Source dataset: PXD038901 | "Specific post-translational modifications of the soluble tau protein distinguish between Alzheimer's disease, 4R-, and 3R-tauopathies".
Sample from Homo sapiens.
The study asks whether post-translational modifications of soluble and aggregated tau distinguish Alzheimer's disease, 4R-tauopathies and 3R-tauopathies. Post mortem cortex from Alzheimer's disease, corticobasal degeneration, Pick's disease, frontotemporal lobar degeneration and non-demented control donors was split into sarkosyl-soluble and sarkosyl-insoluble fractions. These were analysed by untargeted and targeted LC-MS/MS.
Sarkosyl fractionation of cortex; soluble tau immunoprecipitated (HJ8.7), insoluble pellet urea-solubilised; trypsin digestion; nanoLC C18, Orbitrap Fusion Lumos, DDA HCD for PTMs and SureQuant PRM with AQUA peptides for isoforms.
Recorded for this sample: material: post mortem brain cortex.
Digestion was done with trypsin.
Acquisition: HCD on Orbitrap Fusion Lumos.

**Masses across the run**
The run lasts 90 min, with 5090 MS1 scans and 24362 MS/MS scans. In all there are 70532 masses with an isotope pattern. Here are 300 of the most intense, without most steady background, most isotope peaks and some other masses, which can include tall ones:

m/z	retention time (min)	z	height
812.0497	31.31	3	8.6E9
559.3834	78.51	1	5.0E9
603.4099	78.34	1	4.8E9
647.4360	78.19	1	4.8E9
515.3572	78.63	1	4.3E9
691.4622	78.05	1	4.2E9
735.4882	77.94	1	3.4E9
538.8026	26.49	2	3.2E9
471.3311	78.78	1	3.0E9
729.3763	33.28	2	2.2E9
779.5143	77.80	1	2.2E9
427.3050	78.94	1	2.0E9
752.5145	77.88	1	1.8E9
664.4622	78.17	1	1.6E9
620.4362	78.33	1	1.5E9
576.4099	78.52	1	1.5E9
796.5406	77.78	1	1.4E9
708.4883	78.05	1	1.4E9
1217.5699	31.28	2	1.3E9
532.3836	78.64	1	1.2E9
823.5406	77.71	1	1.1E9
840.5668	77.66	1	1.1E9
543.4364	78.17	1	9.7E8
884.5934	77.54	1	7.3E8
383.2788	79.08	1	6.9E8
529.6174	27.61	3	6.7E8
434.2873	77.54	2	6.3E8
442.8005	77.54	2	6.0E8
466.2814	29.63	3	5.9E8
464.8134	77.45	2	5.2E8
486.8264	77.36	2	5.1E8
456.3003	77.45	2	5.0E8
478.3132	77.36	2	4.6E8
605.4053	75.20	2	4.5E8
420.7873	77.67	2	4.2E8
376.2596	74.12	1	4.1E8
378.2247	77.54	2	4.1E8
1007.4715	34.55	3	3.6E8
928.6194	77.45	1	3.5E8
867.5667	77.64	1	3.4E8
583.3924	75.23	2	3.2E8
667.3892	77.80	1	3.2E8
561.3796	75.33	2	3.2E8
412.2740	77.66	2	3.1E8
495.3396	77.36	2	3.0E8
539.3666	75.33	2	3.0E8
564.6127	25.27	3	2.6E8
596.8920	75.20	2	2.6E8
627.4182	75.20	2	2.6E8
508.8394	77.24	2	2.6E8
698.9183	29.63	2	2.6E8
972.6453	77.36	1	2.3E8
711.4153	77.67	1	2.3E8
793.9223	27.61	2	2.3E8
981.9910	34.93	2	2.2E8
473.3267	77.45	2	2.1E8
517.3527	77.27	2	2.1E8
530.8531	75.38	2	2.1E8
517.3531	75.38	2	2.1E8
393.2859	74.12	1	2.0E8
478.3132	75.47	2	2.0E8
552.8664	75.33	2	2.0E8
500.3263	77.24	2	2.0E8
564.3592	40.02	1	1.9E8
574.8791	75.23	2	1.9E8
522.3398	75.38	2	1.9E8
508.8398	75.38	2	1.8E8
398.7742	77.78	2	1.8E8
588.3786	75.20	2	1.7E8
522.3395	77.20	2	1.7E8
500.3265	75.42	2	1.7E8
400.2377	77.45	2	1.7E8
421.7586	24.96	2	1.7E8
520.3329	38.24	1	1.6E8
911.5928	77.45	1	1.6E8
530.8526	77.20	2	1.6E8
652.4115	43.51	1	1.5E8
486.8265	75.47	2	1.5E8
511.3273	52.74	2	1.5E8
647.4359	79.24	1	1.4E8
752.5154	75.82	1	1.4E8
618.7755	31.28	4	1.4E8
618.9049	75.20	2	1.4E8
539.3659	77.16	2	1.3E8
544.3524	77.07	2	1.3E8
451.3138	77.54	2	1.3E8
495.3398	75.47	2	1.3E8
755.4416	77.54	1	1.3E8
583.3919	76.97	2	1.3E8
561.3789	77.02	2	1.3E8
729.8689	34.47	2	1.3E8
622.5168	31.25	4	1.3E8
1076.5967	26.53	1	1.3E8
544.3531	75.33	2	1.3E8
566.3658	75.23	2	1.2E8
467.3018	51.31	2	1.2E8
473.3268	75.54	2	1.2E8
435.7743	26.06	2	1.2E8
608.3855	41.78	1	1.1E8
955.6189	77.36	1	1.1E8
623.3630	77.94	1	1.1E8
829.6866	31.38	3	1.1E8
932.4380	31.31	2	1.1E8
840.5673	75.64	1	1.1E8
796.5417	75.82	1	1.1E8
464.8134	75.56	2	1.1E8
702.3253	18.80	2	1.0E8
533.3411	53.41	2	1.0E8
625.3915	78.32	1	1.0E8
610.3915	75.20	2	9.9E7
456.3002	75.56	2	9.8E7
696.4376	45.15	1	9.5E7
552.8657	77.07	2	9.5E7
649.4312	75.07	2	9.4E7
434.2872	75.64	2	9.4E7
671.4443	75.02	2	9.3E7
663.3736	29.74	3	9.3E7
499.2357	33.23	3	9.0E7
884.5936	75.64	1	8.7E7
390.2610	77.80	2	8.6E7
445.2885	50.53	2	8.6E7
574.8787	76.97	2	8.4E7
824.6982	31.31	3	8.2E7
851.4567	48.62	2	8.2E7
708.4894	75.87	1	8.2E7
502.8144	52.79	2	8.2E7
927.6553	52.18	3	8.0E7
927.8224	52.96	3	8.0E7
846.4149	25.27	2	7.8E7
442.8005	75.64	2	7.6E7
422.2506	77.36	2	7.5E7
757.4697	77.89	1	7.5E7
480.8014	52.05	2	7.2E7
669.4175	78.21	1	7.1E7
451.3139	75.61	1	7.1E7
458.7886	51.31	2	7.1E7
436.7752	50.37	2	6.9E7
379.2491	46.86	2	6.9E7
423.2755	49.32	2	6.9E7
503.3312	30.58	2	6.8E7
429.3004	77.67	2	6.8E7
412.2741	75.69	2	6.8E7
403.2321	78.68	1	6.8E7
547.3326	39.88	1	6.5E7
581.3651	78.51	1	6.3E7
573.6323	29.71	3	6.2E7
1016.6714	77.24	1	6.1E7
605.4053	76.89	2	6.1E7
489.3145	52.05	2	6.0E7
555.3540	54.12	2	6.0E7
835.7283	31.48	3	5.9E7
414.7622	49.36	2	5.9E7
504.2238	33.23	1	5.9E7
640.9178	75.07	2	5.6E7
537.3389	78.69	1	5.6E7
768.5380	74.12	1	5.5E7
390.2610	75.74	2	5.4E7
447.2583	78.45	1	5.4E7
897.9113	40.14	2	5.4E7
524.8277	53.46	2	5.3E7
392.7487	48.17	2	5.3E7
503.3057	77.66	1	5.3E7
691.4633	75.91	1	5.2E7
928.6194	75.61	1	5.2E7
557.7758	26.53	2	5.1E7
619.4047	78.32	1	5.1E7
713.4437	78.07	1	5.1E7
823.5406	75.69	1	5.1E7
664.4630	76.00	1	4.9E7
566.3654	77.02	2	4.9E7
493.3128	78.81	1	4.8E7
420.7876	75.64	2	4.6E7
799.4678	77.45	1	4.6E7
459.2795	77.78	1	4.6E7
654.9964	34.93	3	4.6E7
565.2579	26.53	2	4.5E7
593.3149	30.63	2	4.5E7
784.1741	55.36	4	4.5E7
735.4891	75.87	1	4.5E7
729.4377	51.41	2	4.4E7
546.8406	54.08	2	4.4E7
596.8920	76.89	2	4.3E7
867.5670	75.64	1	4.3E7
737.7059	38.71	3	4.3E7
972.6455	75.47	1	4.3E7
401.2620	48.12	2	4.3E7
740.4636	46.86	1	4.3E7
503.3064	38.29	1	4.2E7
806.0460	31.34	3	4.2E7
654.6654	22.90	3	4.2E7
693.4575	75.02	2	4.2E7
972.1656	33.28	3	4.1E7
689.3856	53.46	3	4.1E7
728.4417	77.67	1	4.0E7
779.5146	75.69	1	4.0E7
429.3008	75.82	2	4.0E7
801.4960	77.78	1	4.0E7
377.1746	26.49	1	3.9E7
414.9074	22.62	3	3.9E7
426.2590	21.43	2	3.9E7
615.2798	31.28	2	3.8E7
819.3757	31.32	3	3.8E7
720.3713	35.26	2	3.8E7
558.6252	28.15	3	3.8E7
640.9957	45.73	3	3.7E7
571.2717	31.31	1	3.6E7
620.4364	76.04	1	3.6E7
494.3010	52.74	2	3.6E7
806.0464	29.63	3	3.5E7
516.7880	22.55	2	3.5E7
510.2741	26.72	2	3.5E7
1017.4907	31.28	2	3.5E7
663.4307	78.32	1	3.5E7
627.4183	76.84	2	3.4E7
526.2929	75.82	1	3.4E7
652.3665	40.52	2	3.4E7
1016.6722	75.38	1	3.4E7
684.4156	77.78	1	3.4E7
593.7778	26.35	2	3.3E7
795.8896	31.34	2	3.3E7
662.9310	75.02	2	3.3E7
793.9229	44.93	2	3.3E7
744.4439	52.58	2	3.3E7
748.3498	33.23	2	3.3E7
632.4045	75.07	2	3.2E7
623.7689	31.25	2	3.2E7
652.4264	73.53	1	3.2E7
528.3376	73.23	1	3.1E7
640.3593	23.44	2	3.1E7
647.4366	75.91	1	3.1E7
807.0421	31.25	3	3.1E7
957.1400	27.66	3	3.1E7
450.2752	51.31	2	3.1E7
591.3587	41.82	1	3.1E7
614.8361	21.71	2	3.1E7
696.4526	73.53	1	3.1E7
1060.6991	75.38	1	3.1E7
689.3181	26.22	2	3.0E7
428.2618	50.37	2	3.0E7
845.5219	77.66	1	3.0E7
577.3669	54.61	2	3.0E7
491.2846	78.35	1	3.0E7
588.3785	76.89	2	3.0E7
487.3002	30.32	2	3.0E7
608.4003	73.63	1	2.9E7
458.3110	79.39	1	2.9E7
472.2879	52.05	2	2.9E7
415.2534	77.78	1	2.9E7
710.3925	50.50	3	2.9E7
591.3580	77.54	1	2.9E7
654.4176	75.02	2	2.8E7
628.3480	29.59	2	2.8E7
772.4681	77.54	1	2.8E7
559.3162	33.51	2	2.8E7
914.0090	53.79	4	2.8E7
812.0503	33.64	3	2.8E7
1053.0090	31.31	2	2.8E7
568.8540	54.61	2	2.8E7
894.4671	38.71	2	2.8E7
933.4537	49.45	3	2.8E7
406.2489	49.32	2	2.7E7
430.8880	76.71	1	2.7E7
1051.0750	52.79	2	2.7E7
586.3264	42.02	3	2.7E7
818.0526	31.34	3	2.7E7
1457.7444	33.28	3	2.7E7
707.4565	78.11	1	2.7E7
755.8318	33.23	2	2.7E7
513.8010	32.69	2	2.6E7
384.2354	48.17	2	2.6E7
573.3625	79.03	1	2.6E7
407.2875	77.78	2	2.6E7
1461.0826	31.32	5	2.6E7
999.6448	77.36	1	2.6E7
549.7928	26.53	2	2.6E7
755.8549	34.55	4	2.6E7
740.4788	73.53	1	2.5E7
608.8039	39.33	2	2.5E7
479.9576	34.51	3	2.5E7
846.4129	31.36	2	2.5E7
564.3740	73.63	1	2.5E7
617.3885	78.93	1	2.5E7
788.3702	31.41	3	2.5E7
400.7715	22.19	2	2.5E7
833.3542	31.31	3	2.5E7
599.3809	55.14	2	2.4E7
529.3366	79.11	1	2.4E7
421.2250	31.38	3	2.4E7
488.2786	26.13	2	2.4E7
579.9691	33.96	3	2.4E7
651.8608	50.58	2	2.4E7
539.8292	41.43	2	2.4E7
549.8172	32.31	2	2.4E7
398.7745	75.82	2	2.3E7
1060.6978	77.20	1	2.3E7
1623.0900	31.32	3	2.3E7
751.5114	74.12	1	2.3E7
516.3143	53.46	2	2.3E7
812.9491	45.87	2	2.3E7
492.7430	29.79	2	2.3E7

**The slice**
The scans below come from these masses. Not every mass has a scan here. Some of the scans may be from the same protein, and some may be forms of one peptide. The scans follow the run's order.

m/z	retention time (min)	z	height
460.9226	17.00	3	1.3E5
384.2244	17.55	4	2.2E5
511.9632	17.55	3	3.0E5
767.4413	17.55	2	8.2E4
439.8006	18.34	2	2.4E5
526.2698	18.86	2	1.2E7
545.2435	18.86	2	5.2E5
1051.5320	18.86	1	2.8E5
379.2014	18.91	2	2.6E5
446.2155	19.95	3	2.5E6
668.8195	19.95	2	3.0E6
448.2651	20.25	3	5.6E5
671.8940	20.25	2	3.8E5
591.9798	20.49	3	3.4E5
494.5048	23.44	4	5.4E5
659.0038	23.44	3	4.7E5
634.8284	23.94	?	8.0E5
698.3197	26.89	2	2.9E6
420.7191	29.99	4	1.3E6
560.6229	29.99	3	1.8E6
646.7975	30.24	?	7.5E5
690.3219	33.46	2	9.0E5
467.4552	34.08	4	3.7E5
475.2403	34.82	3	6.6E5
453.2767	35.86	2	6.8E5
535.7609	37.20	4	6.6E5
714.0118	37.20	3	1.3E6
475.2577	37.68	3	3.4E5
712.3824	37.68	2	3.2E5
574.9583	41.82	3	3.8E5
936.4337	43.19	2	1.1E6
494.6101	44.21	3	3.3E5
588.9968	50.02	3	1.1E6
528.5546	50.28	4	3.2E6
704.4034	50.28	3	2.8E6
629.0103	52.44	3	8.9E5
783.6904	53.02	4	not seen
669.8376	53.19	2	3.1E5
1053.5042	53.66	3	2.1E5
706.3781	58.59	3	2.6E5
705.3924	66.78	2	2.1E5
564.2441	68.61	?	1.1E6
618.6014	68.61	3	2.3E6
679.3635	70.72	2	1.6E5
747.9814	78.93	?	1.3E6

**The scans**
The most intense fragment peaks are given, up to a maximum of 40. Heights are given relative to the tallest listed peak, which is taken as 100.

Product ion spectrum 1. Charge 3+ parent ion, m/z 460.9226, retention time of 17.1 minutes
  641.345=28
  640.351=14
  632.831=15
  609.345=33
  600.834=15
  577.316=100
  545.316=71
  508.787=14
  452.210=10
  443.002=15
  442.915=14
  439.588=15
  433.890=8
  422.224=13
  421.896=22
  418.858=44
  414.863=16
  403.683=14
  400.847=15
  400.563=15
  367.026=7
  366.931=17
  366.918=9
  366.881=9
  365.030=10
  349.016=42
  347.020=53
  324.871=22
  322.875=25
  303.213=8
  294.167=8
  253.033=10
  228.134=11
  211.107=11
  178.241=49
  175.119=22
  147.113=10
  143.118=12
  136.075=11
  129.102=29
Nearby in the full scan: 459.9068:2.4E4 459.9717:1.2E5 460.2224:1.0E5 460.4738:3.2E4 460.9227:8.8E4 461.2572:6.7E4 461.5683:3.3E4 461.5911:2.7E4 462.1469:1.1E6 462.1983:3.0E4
Sequences that fit:
1. VQHRPSGLIM[+15.9949]AR 90%
Fragment ions:
y1: 175.119
b2-NH3: 211.107
b2: 228.134
y8-NH3²⁺: 422.224
precursor-CH4SO³⁺: 439.588
y9²⁺: 508.787
y10-CH4SO²⁺: 545.316
y10²⁺: 577.316
y11-CH4SO²⁺: 609.345
y11-NH3²⁺: 632.831
y11²⁺: 641.345

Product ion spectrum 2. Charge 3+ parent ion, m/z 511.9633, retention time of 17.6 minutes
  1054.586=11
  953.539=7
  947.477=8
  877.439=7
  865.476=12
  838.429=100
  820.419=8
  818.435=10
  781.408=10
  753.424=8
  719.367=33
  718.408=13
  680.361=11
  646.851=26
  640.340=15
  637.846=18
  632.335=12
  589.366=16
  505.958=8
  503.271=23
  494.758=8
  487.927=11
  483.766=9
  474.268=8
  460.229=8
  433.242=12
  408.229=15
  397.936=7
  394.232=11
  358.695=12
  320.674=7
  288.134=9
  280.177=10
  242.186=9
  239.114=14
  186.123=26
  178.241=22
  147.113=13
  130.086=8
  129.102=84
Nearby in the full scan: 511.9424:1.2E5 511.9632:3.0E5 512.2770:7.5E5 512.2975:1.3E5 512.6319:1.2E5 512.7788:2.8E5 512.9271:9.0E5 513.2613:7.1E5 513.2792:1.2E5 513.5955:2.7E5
Sequences that fit:
1. LKTHTTVIHQLDK 99%
Fragment ions:
y1-H2O: 129.102
y1-NH3: 130.086
y1: 147.113
b2: 242.186
y5²⁺: 320.674
y12³⁺: 474.268
precursor-H2O³⁺: 505.958
y11-H2O²⁺: 637.846
y5: 640.340
y11²⁺: 646.851
y6: 753.424
y8: 953.539
y9: 1054.586
Probable co-eluting peptide: GKGTFESGLK, charge 2, m/z 512.28; its peaks: b2 186.123, y6 680.361, y7 781.408, y8 838.429, b9 877.439

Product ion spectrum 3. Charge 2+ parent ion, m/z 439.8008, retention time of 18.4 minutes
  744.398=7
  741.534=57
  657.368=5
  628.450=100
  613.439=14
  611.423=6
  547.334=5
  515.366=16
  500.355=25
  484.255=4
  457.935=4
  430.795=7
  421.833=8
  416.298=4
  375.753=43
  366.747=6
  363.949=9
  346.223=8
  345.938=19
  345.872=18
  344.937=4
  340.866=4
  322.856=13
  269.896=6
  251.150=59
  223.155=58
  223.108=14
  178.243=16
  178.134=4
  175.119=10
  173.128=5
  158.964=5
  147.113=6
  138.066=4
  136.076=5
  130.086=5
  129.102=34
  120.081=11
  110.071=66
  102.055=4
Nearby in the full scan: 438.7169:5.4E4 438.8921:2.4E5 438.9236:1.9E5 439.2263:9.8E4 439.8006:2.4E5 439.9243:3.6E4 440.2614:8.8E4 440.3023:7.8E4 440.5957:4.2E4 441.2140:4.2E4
Sequences that fit:
1. HLLVLRK 99%
Fragment ions:
imm(H): 110.071
y1-H2O: 129.102
y1-NH3: 130.086
y1: 147.113
a2: 223.155
b2: 251.150
b3-H2O: 346.223
b6²⁺: 366.747
y3: 416.298
precursor-H2O²⁺: 430.795
y4: 515.366
y5-NH3: 611.423
y5: 628.450
y6: 741.534

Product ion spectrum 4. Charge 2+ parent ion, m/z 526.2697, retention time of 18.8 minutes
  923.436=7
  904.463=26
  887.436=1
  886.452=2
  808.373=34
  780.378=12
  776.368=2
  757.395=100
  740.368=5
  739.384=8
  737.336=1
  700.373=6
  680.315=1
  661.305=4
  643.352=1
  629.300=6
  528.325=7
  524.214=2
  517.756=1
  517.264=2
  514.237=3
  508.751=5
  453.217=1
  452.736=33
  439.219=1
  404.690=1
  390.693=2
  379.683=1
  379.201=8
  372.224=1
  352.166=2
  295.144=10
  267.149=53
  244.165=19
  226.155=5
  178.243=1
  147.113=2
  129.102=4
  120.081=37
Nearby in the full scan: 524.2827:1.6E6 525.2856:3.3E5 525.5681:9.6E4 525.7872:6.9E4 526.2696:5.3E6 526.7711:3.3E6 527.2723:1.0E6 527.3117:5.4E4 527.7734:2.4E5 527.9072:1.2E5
Sequences that fit:
1. FFGGDRGAPK 99%
Fragment ions:
imm(F): 120.081
y1-H2O: 129.102
y1: 147.113
y2-H2O: 226.155
y2: 244.165
a2: 267.149
b2: 295.144
b3: 352.166
y4: 372.224
y8²⁺: 379.201
b8²⁺: 404.690
y9²⁺: 452.736
b9²⁺: 453.217
precursor-H2O²⁺: 517.264
precursor-NH3²⁺: 517.756
b5: 524.214
y5: 528.325
y6: 643.352
b6: 680.315
y7: 700.373
b7: 737.336
y8-H2O: 739.384
y8-NH3: 740.368
y8: 757.395
a8: 780.378
b8: 808.373
y9-H2O: 886.452
y9-NH3: 887.436
y9: 904.463

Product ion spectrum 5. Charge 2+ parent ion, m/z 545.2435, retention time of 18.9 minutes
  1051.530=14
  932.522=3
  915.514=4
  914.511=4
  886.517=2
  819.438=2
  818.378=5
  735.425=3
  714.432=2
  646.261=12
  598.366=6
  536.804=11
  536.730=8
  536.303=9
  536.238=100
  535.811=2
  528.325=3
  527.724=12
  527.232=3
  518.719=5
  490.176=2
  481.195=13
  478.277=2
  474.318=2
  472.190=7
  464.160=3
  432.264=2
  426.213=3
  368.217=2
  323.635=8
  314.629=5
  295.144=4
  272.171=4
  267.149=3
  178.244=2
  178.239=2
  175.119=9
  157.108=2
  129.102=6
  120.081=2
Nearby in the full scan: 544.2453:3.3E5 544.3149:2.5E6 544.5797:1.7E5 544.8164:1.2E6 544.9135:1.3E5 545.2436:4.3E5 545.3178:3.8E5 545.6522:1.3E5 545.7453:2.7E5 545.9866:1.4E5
Sequences that fit: not identified

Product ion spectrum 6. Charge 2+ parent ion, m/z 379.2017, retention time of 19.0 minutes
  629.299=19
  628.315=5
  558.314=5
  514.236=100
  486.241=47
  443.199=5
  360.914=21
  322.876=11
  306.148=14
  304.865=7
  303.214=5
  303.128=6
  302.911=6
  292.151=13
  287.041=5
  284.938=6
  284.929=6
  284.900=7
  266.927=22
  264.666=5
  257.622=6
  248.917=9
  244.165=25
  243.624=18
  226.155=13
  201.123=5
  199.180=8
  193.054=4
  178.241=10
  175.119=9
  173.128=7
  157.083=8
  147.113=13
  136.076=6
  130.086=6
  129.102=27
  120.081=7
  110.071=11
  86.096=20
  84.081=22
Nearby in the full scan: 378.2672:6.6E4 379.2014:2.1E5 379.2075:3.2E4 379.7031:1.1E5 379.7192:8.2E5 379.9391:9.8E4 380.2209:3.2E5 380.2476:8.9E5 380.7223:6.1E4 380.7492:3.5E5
Against scan 4, the neutral mass is about 294.14 Da lighter. Shared peaks include that scan's y1 and y2. Moved by the same mass, divided by the ion's charge: that scan's b7 to 443.199 (b5 here), b8 to 514.236 (b6 here), b8²⁺ to 257.622 (b6²⁺ here), b9²⁺ to 306.148 (b7²⁺ here).
Sequences that fit:
1. GGDRGAPK 95%
Fragment ions:
imm(K-NH3): 84.081
y1-H2O: 129.102
y1-NH3: 130.086
y1: 147.113
y2-H2O: 226.155
y2: 244.165
b6²⁺: 257.622
y5²⁺: 264.666
b7²⁺: 306.148
b5: 443.199
a6: 486.241
b6: 514.236

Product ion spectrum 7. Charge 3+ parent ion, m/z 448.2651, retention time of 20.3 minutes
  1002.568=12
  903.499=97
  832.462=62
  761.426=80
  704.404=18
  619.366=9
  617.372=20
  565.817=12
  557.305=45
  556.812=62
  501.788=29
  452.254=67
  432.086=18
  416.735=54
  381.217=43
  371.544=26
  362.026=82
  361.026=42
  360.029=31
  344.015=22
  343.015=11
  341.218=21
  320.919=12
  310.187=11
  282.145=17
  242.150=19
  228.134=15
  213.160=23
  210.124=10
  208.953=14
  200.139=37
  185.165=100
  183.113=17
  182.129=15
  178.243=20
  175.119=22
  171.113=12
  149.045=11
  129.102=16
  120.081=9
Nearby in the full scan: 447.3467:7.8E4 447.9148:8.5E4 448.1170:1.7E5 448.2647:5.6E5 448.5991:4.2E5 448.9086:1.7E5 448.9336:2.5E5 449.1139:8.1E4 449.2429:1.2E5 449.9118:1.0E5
Sequences that fit:
1. VIQVAAGSSNLKR 99%
Fragment ions:
internal VA: 171.113
y1: 175.119
a2: 185.165
y3-NH3²⁺: 200.139
b2: 213.160
internal QV: 228.134
internal IQ: 242.150
b3: 341.218
y7²⁺: 381.217
y8²⁺: 416.735
y9²⁺: 452.254
y10²⁺: 501.788
y11-H2O²⁺: 556.812
y11-NH3²⁺: 557.305
y11²⁺: 565.817
y5: 617.372
y6: 704.404
y7: 761.426
y8: 832.462
y9: 903.499
y10: 1002.568

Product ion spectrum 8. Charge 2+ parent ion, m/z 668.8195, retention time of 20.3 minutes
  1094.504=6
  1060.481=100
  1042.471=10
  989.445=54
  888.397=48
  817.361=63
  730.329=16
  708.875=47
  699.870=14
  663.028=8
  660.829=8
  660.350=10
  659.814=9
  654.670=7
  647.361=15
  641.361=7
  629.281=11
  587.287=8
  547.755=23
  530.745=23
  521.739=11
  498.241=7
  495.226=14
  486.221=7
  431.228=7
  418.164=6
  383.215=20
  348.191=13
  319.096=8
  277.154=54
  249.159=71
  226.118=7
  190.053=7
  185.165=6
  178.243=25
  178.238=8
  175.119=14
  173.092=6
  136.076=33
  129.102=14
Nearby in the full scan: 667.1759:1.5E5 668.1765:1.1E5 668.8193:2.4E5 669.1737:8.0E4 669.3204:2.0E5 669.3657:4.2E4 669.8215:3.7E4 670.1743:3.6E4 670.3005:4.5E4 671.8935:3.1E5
Sequences that fit:
1. YLATASTMDHAR 99%
Fragment ions:
imm(Y): 136.076
internal AT: 173.092
y1: 175.119
a2: 249.159
b2: 277.154
b3: 348.191
y3: 383.215
b4-H2O: 431.228
y9-H2O²⁺: 486.221
y9²⁺: 495.226
y4: 498.241
y10-H2O²⁺: 521.739
y10²⁺: 530.745
y11²⁺: 587.287
y5: 629.281
precursor-H2O²⁺: 659.814
y6: 730.329
y7: 817.361
y8: 888.397
y9: 989.445
y10-H2O: 1042.471
y10: 1060.481

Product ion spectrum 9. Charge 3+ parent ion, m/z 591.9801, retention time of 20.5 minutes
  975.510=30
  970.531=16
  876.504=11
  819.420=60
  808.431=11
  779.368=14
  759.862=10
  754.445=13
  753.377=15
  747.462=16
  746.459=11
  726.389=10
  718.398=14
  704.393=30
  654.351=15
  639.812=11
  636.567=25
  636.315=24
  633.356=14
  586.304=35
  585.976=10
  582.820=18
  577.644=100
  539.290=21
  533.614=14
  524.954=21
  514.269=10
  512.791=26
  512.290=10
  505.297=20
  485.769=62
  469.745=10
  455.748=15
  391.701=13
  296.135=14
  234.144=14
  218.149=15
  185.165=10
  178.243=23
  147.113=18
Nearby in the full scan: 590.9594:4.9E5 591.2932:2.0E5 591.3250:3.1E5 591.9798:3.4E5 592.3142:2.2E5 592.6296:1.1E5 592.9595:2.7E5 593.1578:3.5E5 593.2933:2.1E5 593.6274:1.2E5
Sequences that fit:
1. SAHK[+43.0058]GFKGVDAQGTLSK 60%
2. [+43.0058]-SAHKGFKGVDAQGTLSK 15%
3. SAHKGFK[+43.0058]GVDAQGTLSK 15%
Positional isomers that this scan does not fully resolve.
Fragment ions (best match):
y1: 147.113
y2: 234.144
b3: 296.135
b7-NH3²⁺: 391.701
b9-NH3²⁺: 469.745
y5: 505.297
y15³⁺: 539.290
precursor-H2O³⁺: 585.976
precursor-NH3³⁺: 586.304
y6: 633.356
y13²⁺: 654.351
y7: 704.393
y15²⁺: 808.431
y8: 819.420
y10: 975.510

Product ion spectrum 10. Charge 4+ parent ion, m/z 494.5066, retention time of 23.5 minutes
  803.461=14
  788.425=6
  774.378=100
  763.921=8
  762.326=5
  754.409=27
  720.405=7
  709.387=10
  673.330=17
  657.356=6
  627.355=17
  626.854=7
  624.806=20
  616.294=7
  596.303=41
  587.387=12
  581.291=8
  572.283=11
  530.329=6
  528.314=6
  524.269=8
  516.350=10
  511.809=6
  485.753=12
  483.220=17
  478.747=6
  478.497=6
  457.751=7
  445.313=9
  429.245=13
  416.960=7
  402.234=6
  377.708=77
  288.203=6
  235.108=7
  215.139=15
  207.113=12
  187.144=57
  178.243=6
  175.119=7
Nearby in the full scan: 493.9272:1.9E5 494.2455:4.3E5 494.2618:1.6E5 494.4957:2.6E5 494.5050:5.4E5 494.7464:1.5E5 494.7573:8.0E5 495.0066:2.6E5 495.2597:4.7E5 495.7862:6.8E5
Sequences that fit:
1. EGGKELLSNDESEAAGLKK 90%
Fragment ions:
y8²⁺: 402.234
y4: 445.313
y9-H2O²⁺: 457.751
b5-H2O: 483.220
y5: 516.350
y10²⁺: 524.269
y11-H2O²⁺: 572.283
y11²⁺: 581.291
y6: 587.387
b6-H2O: 596.303
y12-NH3²⁺: 616.294
y12²⁺: 624.806
b7-H2O: 709.387
y8: 803.461

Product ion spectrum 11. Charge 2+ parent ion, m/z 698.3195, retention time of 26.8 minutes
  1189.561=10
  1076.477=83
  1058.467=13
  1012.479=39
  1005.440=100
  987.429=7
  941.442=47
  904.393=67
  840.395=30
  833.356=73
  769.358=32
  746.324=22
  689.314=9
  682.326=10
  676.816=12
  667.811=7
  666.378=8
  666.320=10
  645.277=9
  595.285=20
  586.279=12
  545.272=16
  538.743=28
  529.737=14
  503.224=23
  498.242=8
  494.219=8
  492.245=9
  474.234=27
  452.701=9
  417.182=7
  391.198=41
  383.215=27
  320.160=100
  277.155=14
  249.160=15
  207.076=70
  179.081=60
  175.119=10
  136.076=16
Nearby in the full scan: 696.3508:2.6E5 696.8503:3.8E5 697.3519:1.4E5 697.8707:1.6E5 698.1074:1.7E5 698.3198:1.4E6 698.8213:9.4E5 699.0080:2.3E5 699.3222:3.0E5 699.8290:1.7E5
Against scan 8, this peptide measures about 59.00 Da heavier. Recurring here: that scan's y1, y3 and y4.
Sequences that fit:
1. [+43.0058]-YLATASTM[+15.9949]DHAR 90%
Fragment ions:
imm(Y): 136.076
y1: 175.119
a1: 179.081
b1: 207.076
b2: 320.160
y3: 383.215
b3: 391.198
y7²⁺: 417.182
y8²⁺: 452.701
b4-H2O: 474.234
b4: 492.245
y9-H2O²⁺: 494.219
y4: 498.242
y9²⁺: 503.224
y10-H2O²⁺: 529.737
y10²⁺: 538.743
b5-H2O: 545.272
y11-H2O²⁺: 586.279
y11²⁺: 595.285
y5: 645.277
precursor-CH4SO²⁺: 666.320
y6-CH4SO: 682.326
precursor-H2O²⁺: 689.314
y6: 746.324
y7-CH4SO: 769.358
y7: 833.356
y8-CH4SO: 840.395
y8: 904.393
y9-CH4SO: 941.442
y9-H2O: 987.429
y9: 1005.440
y10-CH4SO: 1012.479
y10-H2O: 1058.467
y10: 1076.477
y11: 1189.561

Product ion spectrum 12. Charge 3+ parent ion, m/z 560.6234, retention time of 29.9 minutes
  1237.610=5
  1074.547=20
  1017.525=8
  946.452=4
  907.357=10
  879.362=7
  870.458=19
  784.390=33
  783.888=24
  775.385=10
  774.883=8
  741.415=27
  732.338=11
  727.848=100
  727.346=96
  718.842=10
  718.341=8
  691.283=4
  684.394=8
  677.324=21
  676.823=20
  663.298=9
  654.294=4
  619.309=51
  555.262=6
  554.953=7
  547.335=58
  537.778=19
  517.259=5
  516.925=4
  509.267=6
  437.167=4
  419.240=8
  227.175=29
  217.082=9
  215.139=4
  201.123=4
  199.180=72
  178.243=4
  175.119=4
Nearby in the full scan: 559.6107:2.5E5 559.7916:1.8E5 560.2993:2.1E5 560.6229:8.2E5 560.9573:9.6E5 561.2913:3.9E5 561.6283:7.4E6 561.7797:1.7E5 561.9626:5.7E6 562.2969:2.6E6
Sequences that fit:
1. ILTDYGFEGHPFRK 99%
Fragment ions:
a2: 199.180
internal LT: 215.139
internal TD: 217.082
b2: 227.175
internal TDYG: 437.167
y8²⁺: 509.267
y9²⁺: 537.778
y4: 547.335
y10²⁺: 619.309
y11²⁺: 676.823
y11²⁺ iso1: 677.324
y5: 684.394
y12-H2O²⁺: 718.341
y12-H2O²⁺ iso1: 718.842
y12²⁺: 727.346
y12²⁺ iso1: 727.848
y6: 741.415
y13-H2O²⁺: 774.883
y13-H2O²⁺ iso1: 775.385
y13²⁺: 783.888
y13²⁺ iso1: 784.390
y7: 870.458
y8: 1017.525
y9: 1074.547
y10: 1237.610

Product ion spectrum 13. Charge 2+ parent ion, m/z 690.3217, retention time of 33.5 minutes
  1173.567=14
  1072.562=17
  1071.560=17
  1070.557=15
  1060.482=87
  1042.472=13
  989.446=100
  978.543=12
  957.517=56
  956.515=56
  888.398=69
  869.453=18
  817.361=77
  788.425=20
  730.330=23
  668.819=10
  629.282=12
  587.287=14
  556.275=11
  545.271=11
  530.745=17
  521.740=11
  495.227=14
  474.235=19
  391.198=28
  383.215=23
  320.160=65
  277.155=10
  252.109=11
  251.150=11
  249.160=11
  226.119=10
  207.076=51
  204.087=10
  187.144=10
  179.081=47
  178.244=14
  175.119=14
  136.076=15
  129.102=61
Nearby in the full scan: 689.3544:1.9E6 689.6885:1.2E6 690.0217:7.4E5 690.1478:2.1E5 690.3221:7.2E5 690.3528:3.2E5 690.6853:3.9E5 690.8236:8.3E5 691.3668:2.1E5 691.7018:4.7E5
Relative to scan 11, the neutral mass is about 16.00 Da lighter. Shared peaks include that scan's b1, b2, b3, y1 and y3. Moved by the same mass: that scan's y5 to 629.282, y6 to 730.330, y7 to 817.361, y8 to 888.398, y9 to 989.446.
Sequences that fit:
1. [+43.0058]-YLATASTMDHAR 85%
Fragment ions:
imm(Y): 136.076
y1: 175.119
a1: 179.081
b1: 207.076
b2: 320.160
y3: 383.215
b3: 391.198
b4-H2O: 474.235
y9²⁺: 495.227
y10-H2O²⁺: 521.740
y10²⁺: 530.745
b5-H2O: 545.271
y11²⁺: 587.287
y5: 629.282
y6: 730.330
y7: 817.361
y8: 888.398
y9: 989.446
y10-H2O: 1042.472
y10: 1060.482
y11: 1173.567

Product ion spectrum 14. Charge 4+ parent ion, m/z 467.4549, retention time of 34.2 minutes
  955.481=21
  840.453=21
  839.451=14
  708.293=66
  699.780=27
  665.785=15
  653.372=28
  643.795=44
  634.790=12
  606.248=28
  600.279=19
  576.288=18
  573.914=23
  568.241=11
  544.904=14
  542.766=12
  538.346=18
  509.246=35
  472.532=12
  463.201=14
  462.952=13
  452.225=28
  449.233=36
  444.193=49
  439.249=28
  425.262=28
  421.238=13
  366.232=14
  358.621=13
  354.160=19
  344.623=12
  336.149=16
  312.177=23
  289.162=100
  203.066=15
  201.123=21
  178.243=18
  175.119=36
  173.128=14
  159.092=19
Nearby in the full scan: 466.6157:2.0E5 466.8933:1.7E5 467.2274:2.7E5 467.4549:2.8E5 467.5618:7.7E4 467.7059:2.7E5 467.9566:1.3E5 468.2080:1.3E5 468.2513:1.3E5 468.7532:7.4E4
Sequences that fit:
1. FSWGAEGQRPGFGYGGR, carrying a calcium ion in place of two protons (+37.947 Da) at an undetermined site 90%
Fragment ions:
imm(W): 159.092
y1: 175.119
y3: 289.162
y4: 452.225
precursor-H2O⁴⁺: 462.952
precursor-NH3⁴⁺: 463.201
y5: 509.246
y15³⁺: 544.904
y16³⁺: 573.914
y11²⁺: 576.288
b11²⁺: 606.248
b13-NH3²⁺: 699.780
b13²⁺: 708.293

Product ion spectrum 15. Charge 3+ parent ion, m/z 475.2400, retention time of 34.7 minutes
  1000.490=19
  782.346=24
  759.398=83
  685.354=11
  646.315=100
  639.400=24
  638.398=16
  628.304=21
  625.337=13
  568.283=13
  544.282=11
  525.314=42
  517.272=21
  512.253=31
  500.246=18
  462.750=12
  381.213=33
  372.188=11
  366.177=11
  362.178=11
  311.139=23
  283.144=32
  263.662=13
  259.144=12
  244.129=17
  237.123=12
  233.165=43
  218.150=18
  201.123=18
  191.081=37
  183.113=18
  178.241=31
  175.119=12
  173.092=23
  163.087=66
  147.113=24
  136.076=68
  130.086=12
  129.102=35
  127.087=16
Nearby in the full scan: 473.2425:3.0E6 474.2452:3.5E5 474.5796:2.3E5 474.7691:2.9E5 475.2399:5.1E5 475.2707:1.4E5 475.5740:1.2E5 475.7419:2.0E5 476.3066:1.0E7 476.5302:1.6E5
Sequences that fit:
1. LDHK[+43.0058]FDLMYAK 70%
2. [+43.0058]-LDHKFDLMYAK 15%
Positional isomers that this scan does not fully resolve.
Fragment ions (best match):
y1-H2O: 129.102
y1-NH3: 130.086
imm(Y): 136.076
y1: 147.113
a2: 201.123
y2: 218.150
b3: 366.177
y3: 381.213
y4: 512.253
y5: 625.337
b6-NH3: 782.346

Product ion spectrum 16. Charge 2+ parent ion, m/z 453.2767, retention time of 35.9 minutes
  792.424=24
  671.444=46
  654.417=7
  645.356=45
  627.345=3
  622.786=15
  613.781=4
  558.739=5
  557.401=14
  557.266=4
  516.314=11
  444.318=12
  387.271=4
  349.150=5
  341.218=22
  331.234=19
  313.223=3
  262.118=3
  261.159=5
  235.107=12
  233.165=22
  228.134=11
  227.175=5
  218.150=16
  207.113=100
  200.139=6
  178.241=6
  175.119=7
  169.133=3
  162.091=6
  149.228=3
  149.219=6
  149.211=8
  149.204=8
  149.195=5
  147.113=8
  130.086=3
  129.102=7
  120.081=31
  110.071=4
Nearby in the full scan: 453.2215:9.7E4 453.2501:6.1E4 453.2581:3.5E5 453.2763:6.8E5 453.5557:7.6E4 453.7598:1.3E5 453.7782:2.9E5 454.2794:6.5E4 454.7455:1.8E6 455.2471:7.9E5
Sequences that fit:
1. SFNLIIAK 99%
Fragment ions:
imm(F): 120.081
y1-H2O: 129.102
y1-NH3: 130.086
y1: 147.113
y2-H2O: 200.139
a2: 207.113
y2: 218.150
internal LI: 227.175
internal NL: 228.134
b2: 235.107
internal FN: 262.118
y3-H2O: 313.223
y3: 331.234
internal NLI: 341.218
b3: 349.150
y4: 444.318
y5: 557.401
y6-NH3: 654.417
y6: 671.444
Probable co-eluting peptide: LFEELVR, charge 2, m/z 453.26; its peaks: y1 175.119, b2 261.159, y3 387.271, y4 516.314, y5 645.356, y6 792.424

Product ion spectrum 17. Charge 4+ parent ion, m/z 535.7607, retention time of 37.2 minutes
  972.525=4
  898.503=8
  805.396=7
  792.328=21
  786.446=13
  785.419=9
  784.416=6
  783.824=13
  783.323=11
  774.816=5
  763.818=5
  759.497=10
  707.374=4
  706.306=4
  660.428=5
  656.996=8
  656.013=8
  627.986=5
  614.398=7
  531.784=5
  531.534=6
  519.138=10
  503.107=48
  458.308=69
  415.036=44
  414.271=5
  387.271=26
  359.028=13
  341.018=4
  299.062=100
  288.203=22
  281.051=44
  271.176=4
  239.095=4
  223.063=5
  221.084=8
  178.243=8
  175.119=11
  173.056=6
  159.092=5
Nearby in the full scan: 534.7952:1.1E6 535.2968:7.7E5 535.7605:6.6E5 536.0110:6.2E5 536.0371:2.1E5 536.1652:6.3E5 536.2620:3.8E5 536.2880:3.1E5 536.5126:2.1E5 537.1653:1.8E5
Sequences that fit:
1. DGSTAVHFEHSWGDGVAVLR 99%
Fragment ions:
imm(W): 159.092
b2: 173.056
y1: 175.119
y2-NH3: 271.176
y2: 288.203
y3: 387.271
y4: 458.308
y6: 614.398
b13²⁺: 706.306
b14²⁺: 763.818
b15-H2O²⁺: 783.323
b15-H2O²⁺ iso1: 783.824
y8: 786.446
b15²⁺: 792.328
y14²⁺: 805.396
y9: 972.525

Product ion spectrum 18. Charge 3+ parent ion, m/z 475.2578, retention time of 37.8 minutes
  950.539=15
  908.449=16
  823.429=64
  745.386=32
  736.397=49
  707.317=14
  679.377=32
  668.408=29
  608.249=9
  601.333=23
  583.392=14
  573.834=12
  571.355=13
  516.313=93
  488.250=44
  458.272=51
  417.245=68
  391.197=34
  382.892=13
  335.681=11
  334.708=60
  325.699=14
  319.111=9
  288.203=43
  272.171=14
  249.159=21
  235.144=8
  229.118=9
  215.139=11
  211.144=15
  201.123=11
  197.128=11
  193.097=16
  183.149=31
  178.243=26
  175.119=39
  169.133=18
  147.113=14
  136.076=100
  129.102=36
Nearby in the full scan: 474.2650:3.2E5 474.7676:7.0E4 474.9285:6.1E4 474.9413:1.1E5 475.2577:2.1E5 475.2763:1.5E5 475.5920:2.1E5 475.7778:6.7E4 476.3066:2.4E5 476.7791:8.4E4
Sequences that fit:
1. KDFPLSGYVELR 99%
Fragment ions:
imm(Y): 136.076
y1: 175.119
internal PL-CO: 183.149
internal LS: 201.123
internal PL: 211.144
internal VE: 229.118
y2: 288.203
b6-H2O²⁺: 335.681
b3: 391.197
y3: 417.245
b4: 488.250
y4: 516.313
b5: 601.333
y5: 679.377
y6: 736.397
b7: 745.386
y7: 823.429
b8: 908.449

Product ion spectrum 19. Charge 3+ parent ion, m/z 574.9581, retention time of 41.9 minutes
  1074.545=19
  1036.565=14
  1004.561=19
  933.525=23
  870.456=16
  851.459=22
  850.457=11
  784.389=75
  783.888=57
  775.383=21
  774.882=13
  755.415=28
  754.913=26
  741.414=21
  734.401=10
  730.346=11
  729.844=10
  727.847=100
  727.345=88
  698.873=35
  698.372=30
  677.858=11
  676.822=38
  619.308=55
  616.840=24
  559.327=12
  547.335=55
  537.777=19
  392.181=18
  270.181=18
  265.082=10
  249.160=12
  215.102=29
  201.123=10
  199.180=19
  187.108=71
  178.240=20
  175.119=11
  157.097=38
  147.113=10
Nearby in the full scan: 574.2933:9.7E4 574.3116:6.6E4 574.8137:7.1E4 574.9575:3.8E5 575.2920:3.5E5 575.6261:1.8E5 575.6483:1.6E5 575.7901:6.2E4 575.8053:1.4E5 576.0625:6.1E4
Against scan 12, the neutral mass is about 43.00 Da heavier. The peaks in common include that scan's y6, y7, y9, y9²⁺, y10²⁺, y11²⁺, y12²⁺ and y13²⁺. Moved by the same mass: that scan's b2 to 270.181.
Sequences that fit:
1. [+43.0058]-ILTDYGFEGHPFRK 85%
Fragment ions:
y1: 147.113
b1: 157.097
b2: 270.181
y9²⁺: 537.777
y4: 547.335
y10²⁺: 619.308
y11²⁺: 676.822
y12²⁺: 727.345
y12²⁺ iso1: 727.847
y6: 741.414
y13-H2O²⁺: 774.882
y13-H2O²⁺ iso1: 775.383
y13²⁺: 783.888
y13²⁺ iso1: 784.389
y7: 870.456
y9: 1074.545

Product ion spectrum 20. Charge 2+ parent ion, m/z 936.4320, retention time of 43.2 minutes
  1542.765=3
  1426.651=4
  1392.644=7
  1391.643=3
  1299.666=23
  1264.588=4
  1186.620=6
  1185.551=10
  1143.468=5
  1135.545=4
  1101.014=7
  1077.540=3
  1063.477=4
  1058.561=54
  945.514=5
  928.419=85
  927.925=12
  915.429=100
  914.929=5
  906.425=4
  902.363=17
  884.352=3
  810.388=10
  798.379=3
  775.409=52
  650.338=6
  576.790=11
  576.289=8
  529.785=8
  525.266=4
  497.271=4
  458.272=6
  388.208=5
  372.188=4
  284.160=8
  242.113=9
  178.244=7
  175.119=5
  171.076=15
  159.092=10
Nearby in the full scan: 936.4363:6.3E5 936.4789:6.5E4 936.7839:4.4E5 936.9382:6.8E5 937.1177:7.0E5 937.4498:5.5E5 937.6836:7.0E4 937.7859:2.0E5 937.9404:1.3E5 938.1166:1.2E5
Sequences that fit:
1. [+43.0058]-FSWGAEGQRPGFGYGGR 35%
Fragment ions:
imm(W): 159.092
y1: 175.119
y11²⁺: 576.289
y11²⁺ iso1: 576.790
y8: 810.388
precursor-NH3²⁺: 927.925
y10-NH3: 1077.540
y14-NH3: 1391.643

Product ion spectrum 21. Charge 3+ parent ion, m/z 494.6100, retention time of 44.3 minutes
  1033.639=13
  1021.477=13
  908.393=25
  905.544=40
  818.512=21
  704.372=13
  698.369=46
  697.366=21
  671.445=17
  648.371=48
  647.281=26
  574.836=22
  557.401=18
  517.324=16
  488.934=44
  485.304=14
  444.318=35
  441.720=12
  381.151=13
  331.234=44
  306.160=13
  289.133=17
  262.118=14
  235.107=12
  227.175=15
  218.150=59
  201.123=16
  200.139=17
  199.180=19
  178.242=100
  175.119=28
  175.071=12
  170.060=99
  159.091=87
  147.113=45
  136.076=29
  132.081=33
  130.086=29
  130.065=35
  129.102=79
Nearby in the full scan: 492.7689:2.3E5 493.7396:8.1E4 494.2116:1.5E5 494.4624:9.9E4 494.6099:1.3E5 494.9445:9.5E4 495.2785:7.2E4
Relative to scan 16, the neutral mass is about 576.27 Da heavier. The peaks in common include that scan's y1, y2, y3, y4, y5 and y6.
Sequences that fit:
1. WFDKSFNLIIAK 99%
Fragment ions:
y1-H2O: 129.102
y1-NH3: 130.086
y1: 147.113
imm(W): 159.091
internal LI-CO: 199.180
y2-H2O: 200.139
y2-NH3: 201.123
y2: 218.150
internal LI: 227.175
internal SF: 235.107
internal FN: 262.118
a2: 306.160
y3: 331.234
y4: 444.318
precursor-NH3³⁺: 488.934
y9²⁺: 517.324
y5: 557.401
y10²⁺: 574.836
b5-NH3: 647.281
y11²⁺: 648.371
y6: 671.445
y7: 818.512
y8: 905.544
b7-NH3: 908.393
b8-NH3: 1021.477
y9: 1033.639

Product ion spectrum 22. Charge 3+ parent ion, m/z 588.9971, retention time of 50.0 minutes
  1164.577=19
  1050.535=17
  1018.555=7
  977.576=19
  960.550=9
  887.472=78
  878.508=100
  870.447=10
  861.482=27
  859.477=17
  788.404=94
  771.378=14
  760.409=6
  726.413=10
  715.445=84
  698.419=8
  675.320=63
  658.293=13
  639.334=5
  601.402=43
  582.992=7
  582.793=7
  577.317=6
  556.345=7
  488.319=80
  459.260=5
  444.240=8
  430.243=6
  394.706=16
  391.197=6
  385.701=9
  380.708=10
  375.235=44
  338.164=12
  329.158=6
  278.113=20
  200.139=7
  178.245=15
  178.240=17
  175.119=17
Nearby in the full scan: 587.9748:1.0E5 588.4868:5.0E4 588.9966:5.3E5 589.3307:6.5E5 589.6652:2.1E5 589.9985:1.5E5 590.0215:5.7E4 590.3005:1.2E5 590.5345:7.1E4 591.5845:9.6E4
Sequences that fit:
1. QNRFEIVYNLLSLR 99%
Fragment ions:
y1: 175.119
internal YN: 278.113
b5-H2O²⁺: 329.158
b5²⁺: 338.164
y3: 375.235
b6-H2O²⁺: 385.701
internal YNL: 391.197
b6²⁺: 394.706
b7²⁺: 444.240
y4: 488.319
b9²⁺: 582.793
precursor-H2O³⁺: 582.992
y5: 601.402
b10²⁺: 639.334
b5-NH3: 658.293
b5: 675.320
y6-NH3: 698.419
y6: 715.445
a6: 760.409
b6-NH3: 771.378
b6: 788.404
a7: 859.477
y7-NH3: 861.482
b7-NH3: 870.447
y7: 878.508
b7: 887.472
y8-NH3: 960.550
y8: 977.576
b8: 1050.535
b9: 1164.577

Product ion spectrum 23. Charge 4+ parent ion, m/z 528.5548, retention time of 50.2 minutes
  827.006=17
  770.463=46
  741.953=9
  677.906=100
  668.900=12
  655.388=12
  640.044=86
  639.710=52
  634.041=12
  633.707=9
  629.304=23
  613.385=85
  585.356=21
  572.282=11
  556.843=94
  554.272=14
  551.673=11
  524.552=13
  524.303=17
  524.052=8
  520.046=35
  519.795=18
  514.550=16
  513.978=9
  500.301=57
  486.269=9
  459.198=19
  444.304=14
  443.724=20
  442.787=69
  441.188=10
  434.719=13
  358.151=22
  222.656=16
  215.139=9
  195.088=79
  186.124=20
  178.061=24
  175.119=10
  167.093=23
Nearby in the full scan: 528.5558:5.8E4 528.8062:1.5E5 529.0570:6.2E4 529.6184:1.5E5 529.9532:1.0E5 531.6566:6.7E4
Sequences that fit:
1. GHYTIGKEIIDLVLDRIR 99%
Fragment ions:
a2: 167.093
y1: 175.119
internal GK: 186.124
b2: 195.088
internal TI: 215.139
y3²⁺: 222.656
b3: 358.151
b8-H2O²⁺: 434.719
b4-H2O: 441.188
y7²⁺: 442.787
b8²⁺: 443.724
y3: 444.304
b4: 459.198
y8²⁺: 500.301
y13³⁺: 513.978
precursor-H2O⁴⁺: 524.052
precursor-NH3⁴⁺: 524.303
precursor-NH3⁴⁺ iso1: 524.552
y14³⁺: 551.673
b5-H2O: 554.272
y9²⁺: 556.843
b5: 572.282
y15³⁺: 585.356
y10²⁺: 613.385
b6: 629.304
y16³⁺: 639.710
y16³⁺ iso1: 640.044
y5-NH3: 655.388
y11-H2O²⁺: 668.900
y11²⁺: 677.906
y12²⁺: 741.953
y13²⁺: 770.463
y14²⁺: 827.006

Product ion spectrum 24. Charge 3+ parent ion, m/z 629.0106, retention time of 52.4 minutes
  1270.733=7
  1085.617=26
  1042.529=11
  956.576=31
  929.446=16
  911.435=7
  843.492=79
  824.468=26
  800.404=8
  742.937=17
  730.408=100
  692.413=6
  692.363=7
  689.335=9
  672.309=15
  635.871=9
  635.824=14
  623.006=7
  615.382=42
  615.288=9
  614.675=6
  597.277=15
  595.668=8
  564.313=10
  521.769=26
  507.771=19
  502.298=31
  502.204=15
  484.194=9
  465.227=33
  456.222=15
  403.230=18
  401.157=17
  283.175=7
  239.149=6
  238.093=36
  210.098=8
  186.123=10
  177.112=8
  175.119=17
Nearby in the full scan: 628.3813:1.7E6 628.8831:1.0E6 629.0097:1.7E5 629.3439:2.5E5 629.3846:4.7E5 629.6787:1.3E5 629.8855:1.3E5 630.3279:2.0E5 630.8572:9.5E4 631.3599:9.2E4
Sequences that fit:
1. [+43.0058]-GHYTIGKEIIDLVLDR 90%
Fragment ions:
y1: 175.119
internal GK: 186.123
a2: 210.098
b2: 238.093
b3: 401.157
y3: 403.230
b8-H2O²⁺: 456.222
b8²⁺: 465.227
b4-H2O: 484.194
b4: 502.204
y4: 502.298
b9²⁺: 521.769
y15³⁺: 595.668
b5-H2O: 597.277
b5: 615.288
y5: 615.382
precursor-H2O³⁺: 623.006
b11²⁺: 635.824
y11²⁺: 635.871
b6: 672.309
b12²⁺: 692.363
y12²⁺: 692.413
y6: 730.408
y13²⁺: 742.937
b7: 800.404
y14²⁺: 824.468
y7: 843.492
b8-H2O: 911.435
b8: 929.446
y8: 956.576
b9: 1042.529
y9: 1085.617
y11: 1270.733

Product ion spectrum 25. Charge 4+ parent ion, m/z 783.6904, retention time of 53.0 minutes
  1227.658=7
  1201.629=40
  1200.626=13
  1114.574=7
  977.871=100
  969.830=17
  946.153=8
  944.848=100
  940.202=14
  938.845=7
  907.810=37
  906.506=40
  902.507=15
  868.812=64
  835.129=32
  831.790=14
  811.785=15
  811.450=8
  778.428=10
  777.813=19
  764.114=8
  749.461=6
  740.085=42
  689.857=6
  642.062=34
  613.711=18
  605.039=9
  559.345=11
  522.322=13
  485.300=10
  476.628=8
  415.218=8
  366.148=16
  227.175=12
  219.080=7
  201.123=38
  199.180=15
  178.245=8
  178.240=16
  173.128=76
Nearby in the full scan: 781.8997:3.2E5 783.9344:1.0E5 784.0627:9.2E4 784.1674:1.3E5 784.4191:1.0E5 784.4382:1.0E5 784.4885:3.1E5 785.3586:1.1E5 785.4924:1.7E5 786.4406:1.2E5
Sequences that fit:
1. SLVDLTAVDVPTRQNRFEIVYNLLSLR 60%
Fragment ions:
a2: 173.128
internal LL-CO: 199.180
b2: 201.123
internal LL: 227.175
b4: 415.218
y18³⁺: 740.085
y19³⁺: 778.428
y20³⁺: 811.450
y20³⁺ iso1: 811.785
y21³⁺: 835.129
y22³⁺: 868.812
y23³⁺: 906.506
y24³⁺: 944.848
y25³⁺: 977.871
b21-NH3²⁺: 1200.626

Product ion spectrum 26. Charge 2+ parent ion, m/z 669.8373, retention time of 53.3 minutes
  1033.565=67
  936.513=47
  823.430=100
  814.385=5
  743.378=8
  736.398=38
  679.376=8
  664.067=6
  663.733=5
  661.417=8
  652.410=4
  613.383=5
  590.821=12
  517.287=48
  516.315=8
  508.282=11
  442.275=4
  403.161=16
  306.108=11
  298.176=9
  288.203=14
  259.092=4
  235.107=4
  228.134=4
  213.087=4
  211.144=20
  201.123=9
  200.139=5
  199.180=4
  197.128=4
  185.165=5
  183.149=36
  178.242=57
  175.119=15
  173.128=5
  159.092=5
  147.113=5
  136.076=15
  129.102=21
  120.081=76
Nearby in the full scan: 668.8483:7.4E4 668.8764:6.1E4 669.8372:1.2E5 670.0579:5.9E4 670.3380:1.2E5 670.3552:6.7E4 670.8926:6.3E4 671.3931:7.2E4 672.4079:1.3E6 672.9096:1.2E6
Relative to scan 18, the neutral mass is about 85.09 Da lighter. Shared peaks include scan 18's y1, y2, y4, y5, y6 and y7. Moved by the same mass: scan 18's b3 to 306.108 (b2 here), b4 to 403.161 (b3 here).
Sequences that fit:
1. [+43.0058]-DFPLSGYVELR 85%
Fragment ions:
imm(F): 120.081
imm(Y): 136.076
internal LS-CO: 173.128
y1: 175.119
internal PL-CO: 183.149
internal LS: 201.123
internal PL: 211.144
y2: 288.203
internal PLS: 298.176
b2: 306.108
b3: 403.161
y9-H2O²⁺: 508.282
y4: 516.315
y9²⁺: 517.287
y10²⁺: 590.821
y5: 679.376
y6: 736.398
y7: 823.430
y8: 936.513
y9: 1033.565

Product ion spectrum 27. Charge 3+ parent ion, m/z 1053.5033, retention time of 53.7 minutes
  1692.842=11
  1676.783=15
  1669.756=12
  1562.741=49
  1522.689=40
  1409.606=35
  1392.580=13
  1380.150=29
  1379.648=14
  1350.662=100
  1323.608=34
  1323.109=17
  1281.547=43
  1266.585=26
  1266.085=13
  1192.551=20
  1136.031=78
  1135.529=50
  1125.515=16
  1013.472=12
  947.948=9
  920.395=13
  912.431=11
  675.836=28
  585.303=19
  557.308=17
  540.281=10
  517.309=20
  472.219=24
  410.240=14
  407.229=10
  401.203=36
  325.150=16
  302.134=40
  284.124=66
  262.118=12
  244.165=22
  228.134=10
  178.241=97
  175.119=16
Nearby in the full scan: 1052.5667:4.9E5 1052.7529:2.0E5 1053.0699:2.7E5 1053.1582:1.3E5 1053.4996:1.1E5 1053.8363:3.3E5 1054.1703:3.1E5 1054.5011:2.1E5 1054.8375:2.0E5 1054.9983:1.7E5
Sequences that fit:
1. DSVVLNFNPFMAFNPDPKSEYNDQLTR 99%
Fragment ions:
y1: 175.119
internal LN: 228.134
internal NF: 262.118
b3-H2O: 284.124
b3: 302.134
b4: 401.203
y4: 517.309
y11²⁺: 675.836
y15²⁺: 912.431
y16²⁺: 947.948
y17²⁺: 1013.472
y9: 1125.515
y19²⁺: 1135.529
y19²⁺ iso1: 1136.031
y20²⁺: 1192.551
y21²⁺: 1266.085
y21²⁺ iso1: 1266.585
y22²⁺: 1323.109
y22²⁺ iso1: 1323.608
y11: 1350.662
y23²⁺: 1379.648
y23²⁺ iso1: 1380.150
y13: 1562.741
y14: 1676.783

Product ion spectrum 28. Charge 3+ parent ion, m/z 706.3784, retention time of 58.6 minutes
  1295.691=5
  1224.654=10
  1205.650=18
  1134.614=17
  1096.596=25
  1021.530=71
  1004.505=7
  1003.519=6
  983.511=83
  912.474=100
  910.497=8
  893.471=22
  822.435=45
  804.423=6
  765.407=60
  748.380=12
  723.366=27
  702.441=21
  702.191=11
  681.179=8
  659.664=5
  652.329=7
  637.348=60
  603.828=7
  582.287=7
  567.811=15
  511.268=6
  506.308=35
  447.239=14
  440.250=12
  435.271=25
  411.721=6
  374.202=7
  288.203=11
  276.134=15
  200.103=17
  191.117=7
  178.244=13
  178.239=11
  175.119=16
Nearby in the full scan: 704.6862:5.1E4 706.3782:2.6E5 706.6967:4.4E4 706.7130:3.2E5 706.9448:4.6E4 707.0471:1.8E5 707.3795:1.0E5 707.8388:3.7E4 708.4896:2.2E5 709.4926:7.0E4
Sequences that fit:
1. [-17.0265]-QKLSPDAVAQLAFQMAFLR 99%
Fragment ions:
y1: 175.119
internal AQ: 200.103
internal FQ: 276.134
y2: 288.203
b8²⁺: 411.721
y3: 435.271
b4: 440.250
b9²⁺: 447.239
y4: 506.308
b10²⁺: 511.268
b11²⁺: 567.811
internal PDAVAQ: 582.287
y5: 637.348
b6: 652.329
b7: 723.366
y6-NH3: 748.380
y6: 765.407
b8-H2O: 804.423
b8: 822.435
b9: 893.471
y7: 912.474
y8: 983.511
b10-H2O: 1003.519
b10-NH3: 1004.505
b10: 1021.530
y9: 1096.596
b11: 1134.614
b12: 1205.650
y10: 1224.654
y11: 1295.691

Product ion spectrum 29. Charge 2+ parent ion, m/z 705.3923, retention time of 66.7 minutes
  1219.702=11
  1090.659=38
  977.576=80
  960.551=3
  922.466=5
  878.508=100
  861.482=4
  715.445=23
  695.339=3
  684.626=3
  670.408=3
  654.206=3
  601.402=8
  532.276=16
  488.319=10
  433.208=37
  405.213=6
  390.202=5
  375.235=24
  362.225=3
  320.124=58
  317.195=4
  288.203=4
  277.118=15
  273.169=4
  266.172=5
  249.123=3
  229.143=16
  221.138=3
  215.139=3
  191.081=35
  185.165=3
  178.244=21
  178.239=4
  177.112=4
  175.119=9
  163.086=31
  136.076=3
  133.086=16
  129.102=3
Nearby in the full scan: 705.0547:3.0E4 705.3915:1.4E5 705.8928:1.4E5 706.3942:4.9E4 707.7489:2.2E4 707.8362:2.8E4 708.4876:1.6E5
Compared with scan 22, this peptide measures about 355.20 Da lighter. The peaks in common include scan 22's y1, y3, y4, y5, y6, y7 and y8. Moved by the same mass: scan 22's b5 to 320.124 (b2 here), b6 to 433.208 (b3 here), b7 to 532.276 (b4 here), b8 to 695.339 (b5 here).
Sequences that fit:
1. [+43.0058]-FEIVYNLLSLR 90%
Fragment ions:
imm(Y): 136.076
a1: 163.086
y1: 175.119
b1: 191.081
y2: 288.203
b2: 320.124
y3: 375.235
a3: 405.213
b3: 433.208
y4: 488.319
b4: 532.276
y5: 601.402
b5: 695.339
y6: 715.445
y7-NH3: 861.482
y7: 878.508
b7: 922.466
y8-NH3: 960.551
y8: 977.576
y9: 1090.659
y10: 1219.702

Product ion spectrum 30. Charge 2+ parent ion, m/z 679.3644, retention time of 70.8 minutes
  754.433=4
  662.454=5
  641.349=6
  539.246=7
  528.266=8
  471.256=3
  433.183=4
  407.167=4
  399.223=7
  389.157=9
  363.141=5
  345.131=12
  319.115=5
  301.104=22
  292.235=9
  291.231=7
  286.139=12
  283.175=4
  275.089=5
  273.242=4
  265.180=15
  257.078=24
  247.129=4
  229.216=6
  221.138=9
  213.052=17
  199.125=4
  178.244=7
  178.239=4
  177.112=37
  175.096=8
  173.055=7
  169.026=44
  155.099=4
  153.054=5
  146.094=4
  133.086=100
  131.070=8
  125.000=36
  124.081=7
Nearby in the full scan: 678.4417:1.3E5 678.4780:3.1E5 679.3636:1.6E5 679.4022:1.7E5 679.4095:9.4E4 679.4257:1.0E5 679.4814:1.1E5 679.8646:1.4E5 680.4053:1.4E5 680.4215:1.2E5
Sequences that fit:
1. [+43.0058]-ELIEIISGAAALD 40%
Fragment ions:
b1: 173.055
y2: 247.129
b2: 286.139
b3: 399.223
b4: 528.266
b5: 641.349
b6: 754.433

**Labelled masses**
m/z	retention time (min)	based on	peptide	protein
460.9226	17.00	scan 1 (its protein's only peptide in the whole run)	VQHRPSGLIM[+15.9949]AR	MAP2K2 (rests on one peptide)
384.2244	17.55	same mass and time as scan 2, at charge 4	LKTHTTVIHQLDK	LETMD1
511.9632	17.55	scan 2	LKTHTTVIHQLDK	LETMD1
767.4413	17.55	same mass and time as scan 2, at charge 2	LKTHTTVIHQLDK	LETMD1
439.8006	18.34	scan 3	HLLVLRK	CPT2
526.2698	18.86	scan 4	FFGGDRGAPK	MBP
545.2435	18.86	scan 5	not assigned	-
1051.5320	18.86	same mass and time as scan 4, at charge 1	FFGGDRGAPK	MBP
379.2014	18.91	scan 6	GGDRGAPK	MBP
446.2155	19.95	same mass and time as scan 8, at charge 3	YLATASTMDHAR	MBP
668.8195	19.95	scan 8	YLATASTMDHAR	MBP
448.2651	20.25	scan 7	VIQVAAGSSNLKR	ALDH2
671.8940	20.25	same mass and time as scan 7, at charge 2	VIQVAAGSSNLKR	ALDH2
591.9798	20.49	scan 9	SAHK[+43.0058]GFKGVDAQGTLSK (site uncertain)	MBP
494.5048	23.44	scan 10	EGGKELLSNDESEAAGLKK	PSD3
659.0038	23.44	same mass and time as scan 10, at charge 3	EGGKELLSNDESEAAGLKK	PSD3
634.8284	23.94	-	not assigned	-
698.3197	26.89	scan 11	[+43.0058]-YLATASTM[+15.9949]DHAR	MBP
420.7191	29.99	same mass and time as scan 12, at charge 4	ILTDYGFEGHPFRK	NDUFS3
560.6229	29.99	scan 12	ILTDYGFEGHPFRK	NDUFS3
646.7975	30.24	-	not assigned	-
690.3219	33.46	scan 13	[+43.0058]-YLATASTMDHAR	MBP
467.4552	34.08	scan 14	FSWGAEGQRPGFGYGGR with a calcium ion in place of two protons (+37.947 Da) (unlocalised)	MBP
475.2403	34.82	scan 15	LDHK[+43.0058]FDLMYAK (site uncertain)	TUBA1B (or a close relative)
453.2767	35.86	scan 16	SFNLIIAK	CPT2
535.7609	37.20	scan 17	DGSTAVHFEHSWGDGVAVLR	CPT2
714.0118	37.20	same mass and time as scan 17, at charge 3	DGSTAVHFEHSWGDGVAVLR	CPT2
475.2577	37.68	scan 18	KDFPLSGYVELR	NDUFS3
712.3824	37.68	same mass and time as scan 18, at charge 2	KDFPLSGYVELR	NDUFS3
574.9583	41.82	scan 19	[+43.0058]-ILTDYGFEGHPFRK	NDUFS3
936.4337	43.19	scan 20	[+43.0058]-FSWGAEGQRPGFGYGGR (only a guess)	MBP, if the peptide is right
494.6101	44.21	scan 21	WFDKSFNLIIAK	CPT2
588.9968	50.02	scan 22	QNRFEIVYNLLSLR	NDUFS3
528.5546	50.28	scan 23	GHYTIGKEIIDLVLDRIR	TUBA1B (or a close relative)
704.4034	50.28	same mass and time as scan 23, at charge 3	GHYTIGKEIIDLVLDRIR	TUBA1B (or a close relative)
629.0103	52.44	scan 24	[+43.0058]-GHYTIGKEIIDLVLDR	TUBA1B (or a close relative)
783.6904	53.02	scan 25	SLVDLTAVDVPTRQNRFEIVYNLLSLR (uncertain)	NDUFS3, if the peptide is right
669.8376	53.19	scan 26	[+43.0058]-DFPLSGYVELR	NDUFS3
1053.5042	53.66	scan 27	DSVVLNFNPFMAFNPDPKSEYNDQLTR	CPT2
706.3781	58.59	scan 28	[-17.0265]-QKLSPDAVAQLAFQMAFLR	CPT2
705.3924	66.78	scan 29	[+43.0058]-FEIVYNLLSLR	NDUFS3
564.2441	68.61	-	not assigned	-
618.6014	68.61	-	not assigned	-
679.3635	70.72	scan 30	[+43.0058]-ELIEIISGAAALD (only a guess)	ATP5F1C, if the peptide is right
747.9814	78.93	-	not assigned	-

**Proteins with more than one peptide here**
- Scans 3, 16, 17, 21, 27 and 28: 6 peptides of Carnitine O-palmitoyltransferase 2, mitochondrial (CPT2, P23786). These scans cover residues 125-151, 242-248, 351-382 and 459-477 of its 658 residues.
- Scans 4, 6, 8, 9, 11, 13 and 14: 5 peptides of Myelin basic protein (MBP, P02686). These scans cover residues 148-159, 178-187, 248-264 and 270-286 of its 304 residues. Scan 20 may belong here too.
- Scans 12, 18, 19, 22, 26 and 29: 5 peptides of NADH dehydrogenase [ubiquinone] iron-sulfur protein 3, mitochondrial (NDUFS3, O75489). These scans cover residues 123-136 and 187-211 of its 264 residues. Scan 25 may belong here too.
- Scans 15, 23 and 24: 3 peptides of Tubulin alpha-1B chain (TUBA1B, P68363). These scans cover residues 106-123 and 391-401 of its 451 residues. Each could also come from a close relative.